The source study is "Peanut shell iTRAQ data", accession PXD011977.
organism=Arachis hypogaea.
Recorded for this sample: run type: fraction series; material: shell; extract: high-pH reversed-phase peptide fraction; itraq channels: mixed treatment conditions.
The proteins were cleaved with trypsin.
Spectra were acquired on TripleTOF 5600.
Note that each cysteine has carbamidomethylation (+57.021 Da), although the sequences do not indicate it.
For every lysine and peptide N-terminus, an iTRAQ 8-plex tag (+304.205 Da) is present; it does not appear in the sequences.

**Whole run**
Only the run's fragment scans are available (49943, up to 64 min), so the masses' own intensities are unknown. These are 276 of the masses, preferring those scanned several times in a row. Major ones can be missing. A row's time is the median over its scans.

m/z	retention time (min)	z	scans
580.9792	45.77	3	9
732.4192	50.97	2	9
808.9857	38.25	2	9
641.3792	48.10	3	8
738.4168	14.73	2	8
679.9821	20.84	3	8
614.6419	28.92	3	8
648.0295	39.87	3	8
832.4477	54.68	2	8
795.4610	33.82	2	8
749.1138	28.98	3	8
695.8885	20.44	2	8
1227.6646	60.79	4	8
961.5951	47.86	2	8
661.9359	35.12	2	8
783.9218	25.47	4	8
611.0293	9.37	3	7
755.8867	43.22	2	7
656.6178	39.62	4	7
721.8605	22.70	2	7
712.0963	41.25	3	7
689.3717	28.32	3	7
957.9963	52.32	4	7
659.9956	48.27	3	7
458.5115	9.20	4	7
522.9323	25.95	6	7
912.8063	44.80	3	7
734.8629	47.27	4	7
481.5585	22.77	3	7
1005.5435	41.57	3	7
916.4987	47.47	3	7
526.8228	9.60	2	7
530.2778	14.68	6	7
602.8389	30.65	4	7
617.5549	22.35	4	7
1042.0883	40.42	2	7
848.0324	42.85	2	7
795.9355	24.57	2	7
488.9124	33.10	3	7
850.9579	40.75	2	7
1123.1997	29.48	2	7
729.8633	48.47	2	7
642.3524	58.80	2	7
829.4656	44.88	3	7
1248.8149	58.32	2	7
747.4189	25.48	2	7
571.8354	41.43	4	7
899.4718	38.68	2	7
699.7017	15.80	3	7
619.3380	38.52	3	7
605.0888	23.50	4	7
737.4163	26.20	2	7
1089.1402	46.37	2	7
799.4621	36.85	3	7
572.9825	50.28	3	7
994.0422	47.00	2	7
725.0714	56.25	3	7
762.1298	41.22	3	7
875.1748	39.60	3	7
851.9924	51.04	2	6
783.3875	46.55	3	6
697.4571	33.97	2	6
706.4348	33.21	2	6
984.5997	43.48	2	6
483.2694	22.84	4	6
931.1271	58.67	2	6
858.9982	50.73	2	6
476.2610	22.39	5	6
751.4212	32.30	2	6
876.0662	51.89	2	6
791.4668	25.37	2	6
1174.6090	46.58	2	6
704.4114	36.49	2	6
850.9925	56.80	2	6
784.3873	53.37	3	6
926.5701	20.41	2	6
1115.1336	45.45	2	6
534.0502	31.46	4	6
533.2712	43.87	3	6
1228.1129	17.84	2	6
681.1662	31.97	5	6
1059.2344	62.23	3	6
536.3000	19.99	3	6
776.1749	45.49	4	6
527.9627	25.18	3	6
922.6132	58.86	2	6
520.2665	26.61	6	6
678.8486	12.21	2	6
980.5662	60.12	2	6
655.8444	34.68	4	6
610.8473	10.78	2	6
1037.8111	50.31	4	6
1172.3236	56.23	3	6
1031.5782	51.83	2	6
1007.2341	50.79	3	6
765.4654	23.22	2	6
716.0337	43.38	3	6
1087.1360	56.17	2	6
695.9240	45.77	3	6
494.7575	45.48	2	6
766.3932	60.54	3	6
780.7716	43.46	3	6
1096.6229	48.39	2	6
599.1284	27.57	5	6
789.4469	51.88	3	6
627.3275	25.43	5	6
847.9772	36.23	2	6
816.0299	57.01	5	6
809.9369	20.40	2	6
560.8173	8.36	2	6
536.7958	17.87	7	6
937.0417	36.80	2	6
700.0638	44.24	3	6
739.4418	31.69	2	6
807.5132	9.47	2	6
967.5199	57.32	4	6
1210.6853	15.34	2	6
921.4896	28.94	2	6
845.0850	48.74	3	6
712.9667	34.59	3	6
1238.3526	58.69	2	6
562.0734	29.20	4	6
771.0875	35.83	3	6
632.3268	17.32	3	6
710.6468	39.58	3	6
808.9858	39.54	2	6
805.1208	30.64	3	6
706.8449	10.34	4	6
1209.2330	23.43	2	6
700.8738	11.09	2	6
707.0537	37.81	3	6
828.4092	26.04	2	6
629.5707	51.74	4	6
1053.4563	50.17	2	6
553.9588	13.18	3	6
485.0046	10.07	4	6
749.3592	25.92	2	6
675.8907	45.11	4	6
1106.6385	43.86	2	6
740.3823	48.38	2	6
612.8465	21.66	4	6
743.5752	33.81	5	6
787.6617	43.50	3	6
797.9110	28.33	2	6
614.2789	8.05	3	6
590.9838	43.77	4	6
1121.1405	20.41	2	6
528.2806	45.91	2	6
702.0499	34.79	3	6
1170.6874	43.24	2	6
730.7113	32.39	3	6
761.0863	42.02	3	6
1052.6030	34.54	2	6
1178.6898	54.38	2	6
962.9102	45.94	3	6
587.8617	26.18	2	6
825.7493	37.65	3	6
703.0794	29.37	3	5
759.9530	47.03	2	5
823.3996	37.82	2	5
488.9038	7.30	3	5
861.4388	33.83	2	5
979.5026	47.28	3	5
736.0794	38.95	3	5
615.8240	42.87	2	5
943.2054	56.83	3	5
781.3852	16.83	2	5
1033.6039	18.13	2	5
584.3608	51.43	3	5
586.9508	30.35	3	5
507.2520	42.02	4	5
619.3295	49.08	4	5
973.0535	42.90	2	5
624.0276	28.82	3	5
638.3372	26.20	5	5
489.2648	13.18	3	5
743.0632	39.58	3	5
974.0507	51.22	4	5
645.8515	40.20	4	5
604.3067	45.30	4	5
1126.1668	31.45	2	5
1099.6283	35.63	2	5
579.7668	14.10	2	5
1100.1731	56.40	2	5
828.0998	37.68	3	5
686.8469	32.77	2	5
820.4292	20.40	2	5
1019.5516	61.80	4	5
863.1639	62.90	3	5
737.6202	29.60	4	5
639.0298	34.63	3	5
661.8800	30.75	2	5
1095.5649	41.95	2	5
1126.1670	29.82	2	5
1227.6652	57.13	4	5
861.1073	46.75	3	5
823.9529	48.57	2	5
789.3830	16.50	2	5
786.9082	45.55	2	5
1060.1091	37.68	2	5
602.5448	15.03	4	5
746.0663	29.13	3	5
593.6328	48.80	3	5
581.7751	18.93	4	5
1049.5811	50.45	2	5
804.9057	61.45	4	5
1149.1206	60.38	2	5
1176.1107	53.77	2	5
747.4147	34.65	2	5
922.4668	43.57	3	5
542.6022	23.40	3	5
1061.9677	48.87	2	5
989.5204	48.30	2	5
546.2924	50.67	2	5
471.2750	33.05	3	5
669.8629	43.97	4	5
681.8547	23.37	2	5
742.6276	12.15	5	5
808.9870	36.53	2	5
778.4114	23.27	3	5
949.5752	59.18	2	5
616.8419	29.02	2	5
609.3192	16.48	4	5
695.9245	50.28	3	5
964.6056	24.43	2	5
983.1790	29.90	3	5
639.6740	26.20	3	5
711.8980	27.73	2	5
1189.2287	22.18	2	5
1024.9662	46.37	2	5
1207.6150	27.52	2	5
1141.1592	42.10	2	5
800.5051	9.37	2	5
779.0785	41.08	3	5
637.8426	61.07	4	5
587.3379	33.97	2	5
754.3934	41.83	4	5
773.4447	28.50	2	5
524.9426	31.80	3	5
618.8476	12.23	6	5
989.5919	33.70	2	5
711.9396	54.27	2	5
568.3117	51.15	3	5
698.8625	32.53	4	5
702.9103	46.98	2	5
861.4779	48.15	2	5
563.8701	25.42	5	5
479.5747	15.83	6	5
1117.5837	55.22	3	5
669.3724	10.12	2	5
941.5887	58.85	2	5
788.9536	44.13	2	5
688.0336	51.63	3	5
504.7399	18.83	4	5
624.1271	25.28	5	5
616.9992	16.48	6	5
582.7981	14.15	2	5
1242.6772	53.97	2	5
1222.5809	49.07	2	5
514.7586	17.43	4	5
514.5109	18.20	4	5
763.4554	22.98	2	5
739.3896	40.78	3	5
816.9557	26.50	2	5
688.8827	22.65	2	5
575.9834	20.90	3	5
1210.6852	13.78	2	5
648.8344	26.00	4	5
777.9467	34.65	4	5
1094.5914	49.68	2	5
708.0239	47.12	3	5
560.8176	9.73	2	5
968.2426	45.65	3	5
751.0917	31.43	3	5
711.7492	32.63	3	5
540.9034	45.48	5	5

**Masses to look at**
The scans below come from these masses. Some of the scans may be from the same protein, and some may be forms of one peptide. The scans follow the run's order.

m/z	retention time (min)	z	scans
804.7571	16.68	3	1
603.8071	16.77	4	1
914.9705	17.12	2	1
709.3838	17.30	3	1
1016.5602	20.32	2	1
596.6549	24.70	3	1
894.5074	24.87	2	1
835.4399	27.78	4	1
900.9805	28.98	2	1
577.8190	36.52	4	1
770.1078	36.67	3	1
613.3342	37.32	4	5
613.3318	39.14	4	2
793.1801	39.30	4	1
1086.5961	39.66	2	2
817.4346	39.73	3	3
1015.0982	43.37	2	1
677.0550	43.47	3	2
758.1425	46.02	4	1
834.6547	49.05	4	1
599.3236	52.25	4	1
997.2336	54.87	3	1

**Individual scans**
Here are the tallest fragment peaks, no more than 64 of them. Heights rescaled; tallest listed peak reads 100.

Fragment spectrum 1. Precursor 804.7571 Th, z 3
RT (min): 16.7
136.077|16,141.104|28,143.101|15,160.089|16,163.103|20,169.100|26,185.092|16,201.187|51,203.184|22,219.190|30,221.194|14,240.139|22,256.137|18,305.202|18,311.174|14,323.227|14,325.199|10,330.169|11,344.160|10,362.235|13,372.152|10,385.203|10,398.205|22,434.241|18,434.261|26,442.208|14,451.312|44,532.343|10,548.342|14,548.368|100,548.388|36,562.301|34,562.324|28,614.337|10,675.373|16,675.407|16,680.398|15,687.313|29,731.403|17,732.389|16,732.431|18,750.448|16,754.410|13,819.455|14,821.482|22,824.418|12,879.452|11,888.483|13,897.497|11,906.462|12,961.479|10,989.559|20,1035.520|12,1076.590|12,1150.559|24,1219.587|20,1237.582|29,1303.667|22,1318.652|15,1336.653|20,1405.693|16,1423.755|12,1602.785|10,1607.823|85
Peptide call: EQLGSSEDSVSPAAAMPK [very strong, 99%]
Protein: Magnesium-protoporphyrin IX methyltransferase C-terminal domain-containing protein (Ahy_A03g012370, A0A445DTE2)
Ion assignments:
548.368: y2
451.312: y1
1237.582: b9
562.324: b2
434.261: b1
1150.559: b8
821.482: y5
1336.653: b10
1219.587: b9-H2O
989.559: y7
732.431: b4
675.407: b3
1405.693: b11-H2O
750.448: y4
1318.652: b10-H2O
442.208: int(PAAAM)
819.455: b5
888.483: b6-H2O
1076.590: y8
1035.520: b7

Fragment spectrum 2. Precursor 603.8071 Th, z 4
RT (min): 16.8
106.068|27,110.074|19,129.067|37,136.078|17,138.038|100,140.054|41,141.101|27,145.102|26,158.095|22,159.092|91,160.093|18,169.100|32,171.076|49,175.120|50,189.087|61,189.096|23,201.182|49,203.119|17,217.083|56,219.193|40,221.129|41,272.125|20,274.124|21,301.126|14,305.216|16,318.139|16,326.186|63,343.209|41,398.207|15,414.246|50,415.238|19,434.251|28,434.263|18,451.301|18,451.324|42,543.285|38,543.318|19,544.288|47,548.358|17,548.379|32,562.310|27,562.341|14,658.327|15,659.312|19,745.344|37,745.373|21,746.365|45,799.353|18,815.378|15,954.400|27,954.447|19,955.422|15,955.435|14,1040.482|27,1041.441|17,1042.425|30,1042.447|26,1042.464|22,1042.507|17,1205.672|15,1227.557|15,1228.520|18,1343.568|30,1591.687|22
The same neutral mass as scan 1, in a different charge state and at about the same time. The peaks in common include scan 1's b1, y1 and y2.
Peptide call: EQLGSSEDSVSPAAAMPK [weak, 60%]
Protein: Magnesium-protoporphyrin IX methyltransferase C-terminal domain-containing protein (Ahy_A03g012370, A0A445DTE2), if the peptide is right
Ion assignments:
451.324: y1
548.379: y2
434.251: b1
562.310: b2
745.373: y12-NH3^2+

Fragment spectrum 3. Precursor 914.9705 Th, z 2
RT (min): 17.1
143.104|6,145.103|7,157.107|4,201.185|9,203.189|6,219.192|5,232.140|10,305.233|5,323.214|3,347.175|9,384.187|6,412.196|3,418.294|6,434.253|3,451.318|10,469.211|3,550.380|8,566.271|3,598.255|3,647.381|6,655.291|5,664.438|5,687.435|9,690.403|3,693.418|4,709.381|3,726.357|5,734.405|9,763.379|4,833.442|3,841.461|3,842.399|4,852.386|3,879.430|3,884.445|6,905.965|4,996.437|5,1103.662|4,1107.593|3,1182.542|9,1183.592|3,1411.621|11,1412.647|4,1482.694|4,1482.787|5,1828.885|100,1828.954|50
Peptide call: LNDSVSGYGGIDDGR [moderate, 80%]
Protein: Cytoplasmic tRNA 2-thiolation protein 2 (Ahy_A06g026780, A0A445CLM1), if the peptide is right
Ion assignments:
1411.621: y14
232.140: y2
734.405: b4
1182.542: y12
418.294: b1
996.437: y10
905.965: prec-H2O^2+
852.386: y8

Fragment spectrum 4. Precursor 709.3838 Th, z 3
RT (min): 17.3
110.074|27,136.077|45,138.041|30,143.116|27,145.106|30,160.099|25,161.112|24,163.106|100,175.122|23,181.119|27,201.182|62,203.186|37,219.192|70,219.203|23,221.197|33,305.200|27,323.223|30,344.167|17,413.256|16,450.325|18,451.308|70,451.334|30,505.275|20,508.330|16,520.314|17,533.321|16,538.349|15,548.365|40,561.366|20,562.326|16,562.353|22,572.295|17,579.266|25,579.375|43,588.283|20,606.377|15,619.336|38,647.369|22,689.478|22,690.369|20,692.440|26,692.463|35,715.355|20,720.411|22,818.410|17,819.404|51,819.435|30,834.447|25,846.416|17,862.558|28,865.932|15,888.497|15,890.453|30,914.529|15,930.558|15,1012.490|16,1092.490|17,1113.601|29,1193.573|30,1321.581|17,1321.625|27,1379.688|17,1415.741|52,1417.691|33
Peptide call: AENAEASDTAGLLQK [very strong, 99%]
Protein: RanBD1 domain-containing protein (Ahy_B05g073779, A0A444YWY8)
Ion assignments:
819.404: b5
579.375: y2
619.336: b3
692.463: y3
1417.691: b12-NH3
1193.573: b9
890.453: b6
862.558: y5
1321.625: b11
562.353: y2-NH3
561.366: y2-H2O
690.369: b4
1092.490: b8

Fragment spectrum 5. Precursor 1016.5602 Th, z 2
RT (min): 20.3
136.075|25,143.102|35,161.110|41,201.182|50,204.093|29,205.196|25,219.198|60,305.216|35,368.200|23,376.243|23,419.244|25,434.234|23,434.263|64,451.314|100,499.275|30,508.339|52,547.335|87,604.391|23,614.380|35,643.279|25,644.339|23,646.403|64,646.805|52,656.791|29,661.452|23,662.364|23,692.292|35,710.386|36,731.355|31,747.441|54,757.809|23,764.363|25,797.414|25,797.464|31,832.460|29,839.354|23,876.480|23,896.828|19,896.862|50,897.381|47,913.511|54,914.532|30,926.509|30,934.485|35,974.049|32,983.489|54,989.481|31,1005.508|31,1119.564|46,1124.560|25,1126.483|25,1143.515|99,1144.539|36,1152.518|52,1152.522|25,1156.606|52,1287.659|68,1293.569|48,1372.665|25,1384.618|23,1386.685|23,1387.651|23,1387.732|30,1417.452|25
Peptide call: ELVTEENPAMYK [strong, 90%]
Protein: Fe2OG dioxygenase domain-containing protein (Ahy_B05g074045, A0A444YXW9)
Ion assignments:
451.314: y1
547.335: b2
1287.659: b9
434.263: b1
646.403: b3
747.441: b4
913.511: y5
1156.606: y7
1119.564: b7
614.380: y2
136.075: imm(Y)
876.480: b5
1386.685: y9

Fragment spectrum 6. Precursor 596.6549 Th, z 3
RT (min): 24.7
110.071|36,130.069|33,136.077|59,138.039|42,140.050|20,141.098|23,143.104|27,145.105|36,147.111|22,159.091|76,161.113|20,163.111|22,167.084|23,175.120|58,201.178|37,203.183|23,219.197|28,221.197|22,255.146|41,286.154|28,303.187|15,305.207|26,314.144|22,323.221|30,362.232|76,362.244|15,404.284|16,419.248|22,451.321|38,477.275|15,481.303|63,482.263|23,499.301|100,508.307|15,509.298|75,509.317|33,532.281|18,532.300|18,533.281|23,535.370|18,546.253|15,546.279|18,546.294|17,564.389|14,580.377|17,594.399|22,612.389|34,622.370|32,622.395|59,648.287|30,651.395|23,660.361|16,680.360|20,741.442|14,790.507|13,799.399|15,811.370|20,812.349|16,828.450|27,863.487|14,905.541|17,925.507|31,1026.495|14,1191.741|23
Peptide call: GFLPSGPSEIPVQR [very strong, 99%]
Protein: sterol 3beta-glucosyltransferase (Ahy_A02g007436, A0A445ECG6)
Ion assignments:
499.301: y4
362.232: b1
509.298: b2
481.303: a2
622.395: b3
175.120: y1
612.389: y5
925.507: y8
286.154: y2-NH3
828.450: y7
482.263: y4-NH3
594.399: a3
863.487: b6

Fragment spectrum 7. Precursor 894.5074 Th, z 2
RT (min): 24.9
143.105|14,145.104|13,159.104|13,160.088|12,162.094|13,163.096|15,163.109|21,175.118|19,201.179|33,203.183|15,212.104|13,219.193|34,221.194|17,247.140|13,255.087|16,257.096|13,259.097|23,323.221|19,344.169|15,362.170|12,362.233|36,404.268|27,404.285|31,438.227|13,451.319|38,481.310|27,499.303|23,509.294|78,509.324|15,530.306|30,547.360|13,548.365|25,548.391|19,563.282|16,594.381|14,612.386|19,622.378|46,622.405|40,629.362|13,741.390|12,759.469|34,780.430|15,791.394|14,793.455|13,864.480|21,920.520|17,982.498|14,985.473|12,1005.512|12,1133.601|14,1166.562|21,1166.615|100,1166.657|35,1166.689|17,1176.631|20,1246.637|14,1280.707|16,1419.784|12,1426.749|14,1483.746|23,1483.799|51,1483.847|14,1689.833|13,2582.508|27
Same neutral mass as scan 6, at another charge and at about the same time. Shared peaks include that scan's b1, b2, y1, y4 and y5.
Peptide call: GFLPSGPSEIPVQR [strong, 90%]
Protein: sterol 3beta-glucosyltransferase (Ahy_A02g007436, A0A445ECG6)
Ion assignments:
1166.615: y11
509.294: b2
622.378: b3
362.233: b1
481.310: a2
499.303: y4
1176.631: b9
175.118: y1
612.386: y5
594.381: a3
1426.749: y13

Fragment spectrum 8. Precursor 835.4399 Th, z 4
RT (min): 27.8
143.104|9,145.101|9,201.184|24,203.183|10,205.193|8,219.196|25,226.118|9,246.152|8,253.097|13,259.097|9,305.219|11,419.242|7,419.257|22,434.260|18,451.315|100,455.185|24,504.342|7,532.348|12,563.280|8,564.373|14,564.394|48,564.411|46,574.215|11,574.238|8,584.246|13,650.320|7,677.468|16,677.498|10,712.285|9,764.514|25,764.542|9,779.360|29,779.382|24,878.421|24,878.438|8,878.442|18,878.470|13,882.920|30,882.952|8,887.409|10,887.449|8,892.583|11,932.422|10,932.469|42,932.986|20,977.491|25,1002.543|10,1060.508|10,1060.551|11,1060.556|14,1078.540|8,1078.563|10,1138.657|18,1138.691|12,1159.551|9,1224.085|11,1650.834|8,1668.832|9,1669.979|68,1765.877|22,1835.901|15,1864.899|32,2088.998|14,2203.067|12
Peptide call: EESEVVTITGYHDVPQNDEQSLLK [very strong, 99%]
Protein: Uncharacterized protein (Ahy_A08g037784, A0A445BRT0)
Ion assignments:
451.315: y1
564.394: y2
932.469: b14^2+
882.920: b13^2+
764.514: y4
977.491: b6
455.185: int(PQND)
779.382: b4
878.442: b5
434.260: b1
2088.998: b16
2203.067: b17
892.583: y5
1060.551: b7-H2O
1224.085: b19^2+
677.498: y3
1078.563: b7
1159.551: b18^2+
712.285: int(PQNDEQ)
650.320: b3

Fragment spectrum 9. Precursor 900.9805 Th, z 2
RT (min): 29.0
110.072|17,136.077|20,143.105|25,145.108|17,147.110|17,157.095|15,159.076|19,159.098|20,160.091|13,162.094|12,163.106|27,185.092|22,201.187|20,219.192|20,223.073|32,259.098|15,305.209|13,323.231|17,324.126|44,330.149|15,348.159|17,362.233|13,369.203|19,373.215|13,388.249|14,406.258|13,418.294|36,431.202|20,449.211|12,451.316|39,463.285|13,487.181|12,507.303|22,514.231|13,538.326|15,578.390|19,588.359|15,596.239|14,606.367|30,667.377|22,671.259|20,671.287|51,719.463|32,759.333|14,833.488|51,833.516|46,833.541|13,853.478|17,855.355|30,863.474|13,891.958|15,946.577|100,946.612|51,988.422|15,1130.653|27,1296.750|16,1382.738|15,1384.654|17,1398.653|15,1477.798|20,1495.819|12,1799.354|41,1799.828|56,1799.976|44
Peptide call: TTVINLPSPSYTM(+15.99)G [very strong, 99%]
Protein: NADP-dependent glyceraldehyde-3-phosphate dehydrogenase (Ahy_B01g055207, A0A445AVK1)
Ion assignments:
946.577: b6
833.516: b5
324.126: y3
719.463: b4
223.073: y2
606.367: b3
855.355: y8
1130.653: b8
507.303: b2
671.259: y6
136.077: imm(Y)
1477.798: b11
578.390: a3
159.076: y2-CH4SO
1296.750: b10-H2O
588.359: b3-H2O
891.958: prec-H2O^2+
305.209: tag ion
406.258: b1
487.181: y4

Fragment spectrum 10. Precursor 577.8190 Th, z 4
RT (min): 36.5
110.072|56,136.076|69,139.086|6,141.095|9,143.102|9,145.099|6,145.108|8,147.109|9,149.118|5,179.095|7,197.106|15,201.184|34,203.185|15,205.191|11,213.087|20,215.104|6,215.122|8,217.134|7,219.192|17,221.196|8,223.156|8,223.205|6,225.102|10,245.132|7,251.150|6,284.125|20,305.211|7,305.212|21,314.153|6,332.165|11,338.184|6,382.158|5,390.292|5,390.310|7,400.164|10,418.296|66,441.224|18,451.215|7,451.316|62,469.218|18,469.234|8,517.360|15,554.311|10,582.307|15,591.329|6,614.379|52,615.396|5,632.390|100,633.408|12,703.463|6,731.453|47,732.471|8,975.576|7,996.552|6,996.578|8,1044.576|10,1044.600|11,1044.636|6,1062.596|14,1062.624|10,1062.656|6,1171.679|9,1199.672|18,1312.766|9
Peptide call: IVDVPFSHIPDAVYK [very strong, 99%]
Protein: Transmembrane protein (Ahy_A03g010258, A0A445DLS6)
Ion assignments:
632.390: b3
136.076: imm(Y)
418.296: b1
451.316: y1
110.072: imm(H)
614.379: y2
731.453: b4
213.087: int(PD)
284.125: int(PDA)
1199.672: b8
469.218: int(PFSH)
517.360: b2
1044.600: b7-H2O
1062.624: b7
1312.766: b9
1171.679: a8
996.578: y6
223.156: int(HI-CO)
305.211: tag ion
975.576: b6
703.463: a4
215.104: int(VD)
338.184: int(SHI)
591.329: b8-H2O^2+
251.150: int(HI)

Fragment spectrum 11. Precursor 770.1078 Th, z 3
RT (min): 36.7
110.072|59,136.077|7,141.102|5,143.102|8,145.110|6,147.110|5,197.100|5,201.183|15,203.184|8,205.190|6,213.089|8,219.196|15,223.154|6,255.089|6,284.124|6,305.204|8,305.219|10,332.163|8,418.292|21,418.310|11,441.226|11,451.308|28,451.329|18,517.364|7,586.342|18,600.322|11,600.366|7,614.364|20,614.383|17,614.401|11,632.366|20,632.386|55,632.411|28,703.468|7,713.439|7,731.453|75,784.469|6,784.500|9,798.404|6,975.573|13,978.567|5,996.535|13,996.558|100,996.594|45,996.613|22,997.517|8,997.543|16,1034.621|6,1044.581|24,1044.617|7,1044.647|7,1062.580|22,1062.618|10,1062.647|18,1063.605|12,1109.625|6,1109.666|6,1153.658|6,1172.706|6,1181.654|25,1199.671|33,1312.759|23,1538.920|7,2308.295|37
The same neutral mass as scan 10, at another charge and at about the same time. Recurring here: that scan's b3, b4, b6, b7, b8, b9, y2 and y6.
Peptide call: IVDVPFSHIPDAVYK [very strong, 99%]
Protein: Transmembrane protein (Ahy_A03g010258, A0A445DLS6)
Ion assignments:
996.558: y6
731.453: b4
110.072: imm(H)
632.386: b3
1199.671: b8
1181.654: b8-H2O
1312.759: b9
418.292: b1
614.383: y2
975.573: b6
1062.618: b7
784.500: y4
136.077: imm(Y)
517.364: b2
703.468: a4
1044.617: b7-H2O
713.439: y3
284.124: int(PDA)
1034.621: a7
1109.666: y7
978.567: y6-H2O

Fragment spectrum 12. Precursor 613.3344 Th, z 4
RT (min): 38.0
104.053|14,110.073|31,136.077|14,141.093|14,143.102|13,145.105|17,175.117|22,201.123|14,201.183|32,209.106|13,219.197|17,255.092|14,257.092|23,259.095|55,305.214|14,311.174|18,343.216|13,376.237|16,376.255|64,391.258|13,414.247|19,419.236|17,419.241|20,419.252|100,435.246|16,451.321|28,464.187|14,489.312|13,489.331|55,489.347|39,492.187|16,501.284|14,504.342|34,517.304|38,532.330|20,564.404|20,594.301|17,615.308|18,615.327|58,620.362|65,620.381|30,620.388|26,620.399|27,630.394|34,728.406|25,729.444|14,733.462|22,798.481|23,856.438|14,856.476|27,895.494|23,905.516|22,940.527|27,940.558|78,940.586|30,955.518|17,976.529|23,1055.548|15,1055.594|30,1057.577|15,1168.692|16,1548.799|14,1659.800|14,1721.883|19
Peptide call: AIMIGDAMETGTVQINSAPAR [very strong, 99%]
Protein: NADP-dependent glyceraldehyde-3-phosphate dehydrogenase (Ahy_B01g055207, A0A445AVK1)
Ion assignments:
376.255: b1
615.327: y6
489.331: b2
620.381: b3
856.476: y8
728.406: y7
976.529: b7
175.117: y1
905.516: b6
733.462: b4
414.247: y4
955.518: y9
104.053: imm(M)
305.214: tag ion
501.284: y5
343.216: y3

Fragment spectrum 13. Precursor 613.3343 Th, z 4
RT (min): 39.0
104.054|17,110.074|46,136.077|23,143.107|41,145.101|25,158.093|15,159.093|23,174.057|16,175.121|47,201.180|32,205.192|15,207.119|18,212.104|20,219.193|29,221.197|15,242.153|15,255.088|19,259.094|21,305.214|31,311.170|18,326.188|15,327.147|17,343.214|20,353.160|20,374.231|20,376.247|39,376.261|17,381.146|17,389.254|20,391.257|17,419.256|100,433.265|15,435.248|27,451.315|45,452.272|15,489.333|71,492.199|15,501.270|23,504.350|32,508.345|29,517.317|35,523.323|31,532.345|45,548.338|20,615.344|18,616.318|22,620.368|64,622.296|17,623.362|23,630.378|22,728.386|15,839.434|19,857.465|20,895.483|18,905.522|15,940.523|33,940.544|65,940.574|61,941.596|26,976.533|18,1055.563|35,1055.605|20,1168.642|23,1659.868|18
The same precursor as scan 12. The peaks in common include scan 12's b1, b2, b3, b6, b7, y1 and y3.
Peptide call: AIMIGDAMETGTVQINSAPAR [strong, 90%]
Protein: NADP-dependent glyceraldehyde-3-phosphate dehydrogenase (Ahy_B01g055207, A0A445AVK1)
Ion assignments:
489.333: b2
620.368: b3
175.121: y1
376.247: b1
305.214: tag ion
501.270: y5
343.214: y3
839.434: y8-NH3
976.533: b7
104.054: imm(M)
158.093: y1-NH3
905.522: b6
326.188: y3-NH3

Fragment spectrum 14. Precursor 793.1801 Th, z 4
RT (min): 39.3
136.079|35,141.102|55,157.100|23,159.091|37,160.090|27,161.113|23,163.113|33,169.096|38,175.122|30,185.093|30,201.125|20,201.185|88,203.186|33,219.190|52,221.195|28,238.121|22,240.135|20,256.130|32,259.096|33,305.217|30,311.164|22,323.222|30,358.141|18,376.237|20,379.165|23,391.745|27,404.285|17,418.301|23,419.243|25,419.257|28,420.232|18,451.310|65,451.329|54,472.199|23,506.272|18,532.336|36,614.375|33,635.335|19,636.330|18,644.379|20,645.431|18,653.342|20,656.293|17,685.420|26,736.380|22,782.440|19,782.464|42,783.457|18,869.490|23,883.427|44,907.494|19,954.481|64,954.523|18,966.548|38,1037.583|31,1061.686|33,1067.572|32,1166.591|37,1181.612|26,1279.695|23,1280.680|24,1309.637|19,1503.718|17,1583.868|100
Peptide call: NSFTEALNQNDILISPAAPSPAYK [strong, 90%]
Protein: Glutamyl-tRNA(Gln) amidotransferase subunit A, chloroplastic/mitochondrial (GATA, A0A445EUX0)
Ion assignments:
451.310: y1
954.481: b6
883.427: b5
782.464: y4
966.548: y6
614.375: y2
1067.572: b7
1037.583: y7
419.257: b1
391.745: y4^2+
1181.612: b8
685.420: y3
869.490: y5
736.380: b4-H2O
653.342: b3
240.135: int(PAA)
1309.637: b9
635.335: b3-H2O
636.330: b3-NH3

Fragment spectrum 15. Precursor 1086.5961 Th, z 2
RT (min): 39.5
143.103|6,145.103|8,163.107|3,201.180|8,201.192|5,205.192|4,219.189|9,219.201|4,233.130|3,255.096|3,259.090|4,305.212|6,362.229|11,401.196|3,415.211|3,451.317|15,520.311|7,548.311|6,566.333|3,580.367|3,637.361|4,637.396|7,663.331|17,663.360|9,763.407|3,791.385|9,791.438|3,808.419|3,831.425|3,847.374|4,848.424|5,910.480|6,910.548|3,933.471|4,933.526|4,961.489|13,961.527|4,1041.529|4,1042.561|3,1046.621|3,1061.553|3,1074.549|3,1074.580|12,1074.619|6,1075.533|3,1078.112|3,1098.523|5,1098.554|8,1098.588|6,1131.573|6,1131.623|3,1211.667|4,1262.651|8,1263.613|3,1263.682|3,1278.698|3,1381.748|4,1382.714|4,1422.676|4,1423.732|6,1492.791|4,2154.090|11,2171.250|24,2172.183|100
Peptide call: GWDQGLLGMCLGEK [very strong, 99%]
Protein: peptidylprolyl isomerase (Ahy_A04g019837, A0A445DGQ0)
Ion assignments:
663.331: b3
451.317: y1
961.489: b6
1074.580: b7
362.229: b1
791.385: b4
1098.554: y7
1262.651: b9
520.311: a2
305.212: tag ion
548.311: b2
910.480: y5
848.424: b5
1041.529: y6
1211.667: y8
1381.748: y10
1492.791: y11-NH3
1422.676: b10
1131.623: b8
580.367: y2

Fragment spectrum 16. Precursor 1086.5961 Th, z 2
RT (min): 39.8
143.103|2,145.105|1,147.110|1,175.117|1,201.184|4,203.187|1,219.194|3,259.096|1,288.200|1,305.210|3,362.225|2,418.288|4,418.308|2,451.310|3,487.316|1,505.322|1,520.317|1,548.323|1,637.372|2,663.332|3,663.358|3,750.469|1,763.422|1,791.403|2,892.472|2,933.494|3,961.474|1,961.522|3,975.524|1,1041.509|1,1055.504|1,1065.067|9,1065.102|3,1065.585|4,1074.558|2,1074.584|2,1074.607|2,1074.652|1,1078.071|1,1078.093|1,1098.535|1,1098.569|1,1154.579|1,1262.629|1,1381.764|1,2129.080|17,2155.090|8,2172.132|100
The same precursor as scan 15 and at about the same time. Shared peaks include that scan's b2, b3, b4, b7, b9, y1, y7 and y10.
Peptide call: GWDQGLLGMCLGEK [strong, 90%]
Protein: peptidylprolyl isomerase (Ahy_A04g019837, A0A445DGQ0)
Ion assignments:
451.310: y1
663.332: b3
961.522: b6
791.403: b4
637.372: y3
1074.584: b7
892.472: y5-H2O
1381.764: y10
1262.629: b9
520.317: a2
1078.071: prec-NH3^2+
548.323: b2
1098.569: y7
750.469: y4

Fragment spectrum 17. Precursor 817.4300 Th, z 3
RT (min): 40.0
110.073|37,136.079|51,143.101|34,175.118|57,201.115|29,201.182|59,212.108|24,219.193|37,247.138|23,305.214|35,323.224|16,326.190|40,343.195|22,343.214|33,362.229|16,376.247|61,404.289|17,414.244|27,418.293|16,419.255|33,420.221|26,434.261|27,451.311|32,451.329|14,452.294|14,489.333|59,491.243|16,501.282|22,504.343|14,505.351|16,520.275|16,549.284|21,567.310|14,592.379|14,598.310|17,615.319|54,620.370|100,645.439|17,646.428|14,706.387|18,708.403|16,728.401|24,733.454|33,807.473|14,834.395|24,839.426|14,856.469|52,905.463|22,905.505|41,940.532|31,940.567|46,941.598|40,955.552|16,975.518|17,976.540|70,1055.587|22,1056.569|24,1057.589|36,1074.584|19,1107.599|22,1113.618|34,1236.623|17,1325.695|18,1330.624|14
The same neutral mass as scan 13, in a different charge state. The peaks in common include that scan's b1, b2, b3, b6, b7, y1, y3 and y5.
Peptide call: AIMIGDAMETGTVQINSAPAR [very strong, 99%]
Protein: NADP-dependent glyceraldehyde-3-phosphate dehydrogenase (Ahy_B01g055207, A0A445AVK1)
Ion assignments:
620.370: b3
976.540: b7
376.247: b1
489.333: b2
175.118: y1
615.319: y6
856.469: y8
905.505: b6
305.214: tag ion
343.214: y3
733.454: b4
414.244: y4
420.221: y8-NH3^2+
728.401: y7
1056.569: y10
501.282: y5
1107.599: b8
1325.695: y13-H2O
1236.623: b9
520.275: y10-NH3^2+
839.426: y8-NH3
592.379: a3

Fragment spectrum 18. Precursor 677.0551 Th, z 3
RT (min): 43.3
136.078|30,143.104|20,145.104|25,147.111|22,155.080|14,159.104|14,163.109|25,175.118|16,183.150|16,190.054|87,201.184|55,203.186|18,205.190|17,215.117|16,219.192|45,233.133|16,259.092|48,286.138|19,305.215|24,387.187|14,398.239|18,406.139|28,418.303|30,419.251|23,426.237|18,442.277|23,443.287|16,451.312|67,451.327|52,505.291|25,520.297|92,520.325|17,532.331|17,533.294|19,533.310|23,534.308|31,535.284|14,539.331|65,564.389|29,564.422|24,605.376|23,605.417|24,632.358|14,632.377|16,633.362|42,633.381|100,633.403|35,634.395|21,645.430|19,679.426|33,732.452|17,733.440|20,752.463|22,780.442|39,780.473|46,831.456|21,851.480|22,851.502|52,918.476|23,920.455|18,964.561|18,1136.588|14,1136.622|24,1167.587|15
Peptide call: TNIFAIGDITDIK [very strong, 99%]
Protein: FAD/NAD(P)-binding domain-containing protein (Ahy_A03g015805, A0A445E1J5)
Ion assignments:
633.381: b3
520.297: b2
451.312: y1
851.502: b5
780.473: y4
780.442: b4
679.426: y3
564.389: y2
1136.622: b8
605.376: a3
533.310: y7^2+
286.138: int(IGD)
964.561: b6
387.187: int(GDIT)

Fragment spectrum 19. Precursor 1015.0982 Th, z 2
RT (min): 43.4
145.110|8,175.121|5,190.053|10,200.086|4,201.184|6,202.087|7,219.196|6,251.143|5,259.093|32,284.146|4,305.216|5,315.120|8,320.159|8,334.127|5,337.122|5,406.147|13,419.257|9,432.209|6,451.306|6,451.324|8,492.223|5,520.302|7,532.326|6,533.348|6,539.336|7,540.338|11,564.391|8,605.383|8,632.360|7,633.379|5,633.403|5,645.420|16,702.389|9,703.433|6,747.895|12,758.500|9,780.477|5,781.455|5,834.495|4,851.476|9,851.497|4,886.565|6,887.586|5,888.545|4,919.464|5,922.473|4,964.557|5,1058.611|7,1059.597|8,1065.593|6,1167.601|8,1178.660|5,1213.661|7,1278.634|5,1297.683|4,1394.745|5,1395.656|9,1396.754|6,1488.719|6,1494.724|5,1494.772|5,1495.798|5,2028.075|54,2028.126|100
The same neutral mass as scan 18, in a different charge state and at about the same time. Shared peaks include that scan's b2, b3, b5 and y4.
Peptide call: TNIFAIGDITDIK [strong, 90%]
Protein: FAD/NAD(P)-binding domain-containing protein (Ahy_A03g015805, A0A445E1J5)
Ion assignments:
451.324: y1
605.383: a3
520.302: b2
1065.593: y7
633.379: b3
780.477: y4
851.497: b5

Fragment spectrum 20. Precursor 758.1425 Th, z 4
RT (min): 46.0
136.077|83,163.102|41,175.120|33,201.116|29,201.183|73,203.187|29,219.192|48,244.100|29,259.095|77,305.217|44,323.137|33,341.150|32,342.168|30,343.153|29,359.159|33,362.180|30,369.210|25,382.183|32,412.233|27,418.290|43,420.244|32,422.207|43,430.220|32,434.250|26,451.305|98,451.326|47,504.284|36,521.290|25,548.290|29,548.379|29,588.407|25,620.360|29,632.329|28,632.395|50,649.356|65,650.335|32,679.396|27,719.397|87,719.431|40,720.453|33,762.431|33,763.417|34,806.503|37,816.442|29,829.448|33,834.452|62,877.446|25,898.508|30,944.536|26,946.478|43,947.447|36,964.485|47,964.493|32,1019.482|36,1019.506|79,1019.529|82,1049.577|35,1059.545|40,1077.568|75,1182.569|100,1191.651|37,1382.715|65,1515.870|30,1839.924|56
Peptide call: ESQLDSLLPSSSVSLYGQDSSLSGLR [very strong, 99%]
Protein: K Homology domain-containing protein (Ahy_B01g055029, A0A445AUX7)
Ion assignments:
1182.569: y11
719.397: y7
136.077: imm(Y)
1019.506: y10
1077.568: b7
649.356: b3
1382.715: y13
1839.924: y18
964.485: b6
946.478: b6-H2O
1059.545: b7-H2O
947.447: b6-NH3
1049.577: a7
762.431: b4
175.120: y1
632.329: b3-NH3
434.250: b1
521.290: b2
877.446: b5

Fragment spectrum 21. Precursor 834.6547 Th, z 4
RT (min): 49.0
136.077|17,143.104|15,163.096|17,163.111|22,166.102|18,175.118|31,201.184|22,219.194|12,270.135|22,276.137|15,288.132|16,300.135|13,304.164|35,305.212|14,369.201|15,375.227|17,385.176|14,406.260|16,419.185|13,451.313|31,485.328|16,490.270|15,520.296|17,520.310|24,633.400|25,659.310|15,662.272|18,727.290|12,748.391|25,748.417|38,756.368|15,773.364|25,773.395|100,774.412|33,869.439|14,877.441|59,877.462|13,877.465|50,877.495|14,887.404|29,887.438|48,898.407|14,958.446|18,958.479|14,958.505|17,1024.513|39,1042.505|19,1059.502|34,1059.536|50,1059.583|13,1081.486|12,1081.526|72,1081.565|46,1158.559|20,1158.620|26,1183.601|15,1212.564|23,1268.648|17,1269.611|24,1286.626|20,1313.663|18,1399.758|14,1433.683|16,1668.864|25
Peptide call: TNLDEFGMGSTTEGSAFQVTANPWDLSR [very strong, 99%]
Protein: Glutamyl-tRNA(Gln) amidotransferase subunit A, chloroplastic/mitochondrial (GATA, A0A445EUX0)
Ion assignments:
773.395: y6
1059.536: y9
887.438: y7
1081.565: b7
1024.513: b6
748.417: b4
175.118: y1
633.400: b3
520.310: b2
1269.611: b9
1212.564: b8
1286.626: y11
1042.505: y9-NH3
1268.648: y11-H2O
406.260: b1
756.368: y6-NH3
490.270: y4
659.310: y5-NH3
958.479: y8
305.212: tag ion
869.439: y7-H2O
877.462: b5

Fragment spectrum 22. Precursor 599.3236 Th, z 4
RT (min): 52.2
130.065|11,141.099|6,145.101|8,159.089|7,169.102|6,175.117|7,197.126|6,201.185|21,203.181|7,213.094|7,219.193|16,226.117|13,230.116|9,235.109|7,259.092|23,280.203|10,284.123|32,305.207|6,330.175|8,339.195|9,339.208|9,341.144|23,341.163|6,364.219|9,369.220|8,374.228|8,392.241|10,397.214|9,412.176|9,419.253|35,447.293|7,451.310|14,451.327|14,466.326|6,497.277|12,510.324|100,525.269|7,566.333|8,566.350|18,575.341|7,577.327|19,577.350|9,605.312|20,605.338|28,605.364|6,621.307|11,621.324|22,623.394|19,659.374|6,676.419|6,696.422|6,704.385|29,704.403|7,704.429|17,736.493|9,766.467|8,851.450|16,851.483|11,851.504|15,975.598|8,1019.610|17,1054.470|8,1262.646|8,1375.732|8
Peptide call: SNDFDGNLFSILTVDK via the M+1 peak [moderate, 65%]
Protein: glycerophosphodiester phosphodiesterase (Ahy_A01g004650, A0A445EWP0), if the peptide is right
Ion assignments:
566.350: y2
451.327: y1
621.307: b3
392.241: b1
766.467: y4
975.598: y6-NH3
1054.470: b7
605.364: y8-NH3^2+

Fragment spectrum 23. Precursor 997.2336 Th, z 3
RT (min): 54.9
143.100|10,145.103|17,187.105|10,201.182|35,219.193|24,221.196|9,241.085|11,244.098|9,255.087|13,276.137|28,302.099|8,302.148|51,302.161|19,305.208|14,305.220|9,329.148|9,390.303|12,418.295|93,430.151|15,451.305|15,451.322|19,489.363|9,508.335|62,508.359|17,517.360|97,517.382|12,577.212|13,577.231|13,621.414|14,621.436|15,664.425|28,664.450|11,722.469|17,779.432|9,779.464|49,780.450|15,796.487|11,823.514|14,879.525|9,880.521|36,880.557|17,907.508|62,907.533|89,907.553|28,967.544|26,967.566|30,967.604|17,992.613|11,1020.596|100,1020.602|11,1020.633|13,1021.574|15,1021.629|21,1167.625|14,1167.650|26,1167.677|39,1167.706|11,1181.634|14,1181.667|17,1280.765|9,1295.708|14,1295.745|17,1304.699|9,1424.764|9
Peptide call: LVFDQIFQEGDLVDVSGTTIGK [very strong, 99%]
Protein: Large ribosomal subunit protein uL3c (Ahy_A03g014243, A0A445DX93)
Ion assignments:
517.360: b2
418.295: b1
508.335: y2
907.508: b5
779.464: b4
1167.677: b7
967.566: y7
664.425: b3
451.322: y1
1181.667: y9
722.469: y4
1295.745: b8
880.557: y6
621.414: y3
823.514: y5
390.303: a1
1020.602: b6
187.105: int(VS)
1424.764: b9
879.525: a5
489.363: a2
302.099: int(EGD)

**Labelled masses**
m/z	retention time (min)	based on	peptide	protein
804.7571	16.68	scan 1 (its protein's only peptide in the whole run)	EQLGSSEDSVSPAAAMPK	Magnesium-protoporphyrin IX methyltransferase C-terminal domain-containing protein (A0A445DTE2) (rests on one peptide)
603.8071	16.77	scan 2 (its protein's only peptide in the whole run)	EQLGSSEDSVSPAAAMPK (uncertain)	Magnesium-protoporphyrin IX methyltransferase C-terminal domain-containing protein (A0A445DTE2), if the peptide is right (rests on one peptide)
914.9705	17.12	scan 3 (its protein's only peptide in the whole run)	LNDSVSGYGGIDDGR (uncertain)	Cytoplasmic tRNA 2-thiolation protein 2 (A0A445CLM1), if the peptide is right (rests on one peptide)
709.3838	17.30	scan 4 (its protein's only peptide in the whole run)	AENAEASDTAGLLQK	RanBD1 domain-containing protein (A0A444YWY8) (rests on one peptide)
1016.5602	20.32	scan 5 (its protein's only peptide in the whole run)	ELVTEENPAMYK	Fe2OG dioxygenase domain-containing protein (A0A444YXW9) (rests on one peptide)
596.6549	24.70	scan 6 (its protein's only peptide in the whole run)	GFLPSGPSEIPVQR	sterol 3beta-glucosyltransferase (A0A445ECG6) (rests on one peptide)
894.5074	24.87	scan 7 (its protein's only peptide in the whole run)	GFLPSGPSEIPVQR	sterol 3beta-glucosyltransferase (A0A445ECG6) (rests on one peptide)
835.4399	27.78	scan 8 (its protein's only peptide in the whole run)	EESEVVTITGYHDVPQNDEQSLLK	Uncharacterized protein (A0A445BRT0) (rests on one peptide)
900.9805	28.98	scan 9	TTVINLPSPSYTM(+15.99)G	NADP-dependent glyceraldehyde-3-phosphate dehydrogenase (A0A445AVK1)
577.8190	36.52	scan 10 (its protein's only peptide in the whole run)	IVDVPFSHIPDAVYK	Transmembrane protein (A0A445DLS6) (rests on one peptide)
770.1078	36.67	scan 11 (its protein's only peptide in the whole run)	IVDVPFSHIPDAVYK	Transmembrane protein (A0A445DLS6) (rests on one peptide)
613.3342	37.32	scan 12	AIMIGDAMETGTVQINSAPAR	NADP-dependent glyceraldehyde-3-phosphate dehydrogenase (A0A445AVK1)
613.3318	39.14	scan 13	AIMIGDAMETGTVQINSAPAR	NADP-dependent glyceraldehyde-3-phosphate dehydrogenase (A0A445AVK1)
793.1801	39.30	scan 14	NSFTEALNQNDILISPAAPSPAYK	GATA
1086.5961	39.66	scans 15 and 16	GWDQGLLGMCLGEK	peptidylprolyl isomerase (A0A445DGQ0)
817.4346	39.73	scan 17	AIMIGDAMETGTVQINSAPAR	NADP-dependent glyceraldehyde-3-phosphate dehydrogenase (A0A445AVK1)
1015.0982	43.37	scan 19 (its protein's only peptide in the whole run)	TNIFAIGDITDIK	FAD/NAD(P)-binding domain-containing protein (A0A445E1J5) (rests on one peptide)
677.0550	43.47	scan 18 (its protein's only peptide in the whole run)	TNIFAIGDITDIK	FAD/NAD(P)-binding domain-containing protein (A0A445E1J5) (rests on one peptide)
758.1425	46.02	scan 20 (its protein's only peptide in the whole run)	ESQLDSLLPSSSVSLYGQDSSLSGLR	K Homology domain-containing protein (A0A445AUX7) (rests on one peptide)
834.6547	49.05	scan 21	TNLDEFGMGSTTEGSAFQVTANPWDLSR	GATA
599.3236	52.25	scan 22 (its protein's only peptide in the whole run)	SNDFDGNLFSILTVDK via the M+1 peak (uncertain)	glycerophosphodiester phosphodiesterase (A0A445EWP0), if the peptide is right (rests on one peptide)
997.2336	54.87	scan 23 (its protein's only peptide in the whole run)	LVFDQIFQEGDLVDVSGTTIGK	Large ribosomal subunit protein uL3c (A0A445DX93) (rests on one peptide)

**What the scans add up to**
- Scans 9, 12, 13 and 17: 2 peptides of NADP-dependent glyceraldehyde-3-phosphate dehydrogenase (Ahy_B01g055207, A0A445AVK1). These scans cover residues 431-451 and 483-496 of its 496 residues.
- Scans 14 and 21: 2 peptides of Glutamyl-tRNA(Gln) amidotransferase subunit A, chloroplastic/mitochondrial (GATA, A0A445EUX0). These scans cover residues 161-188 and 439-462 of its 548 residues.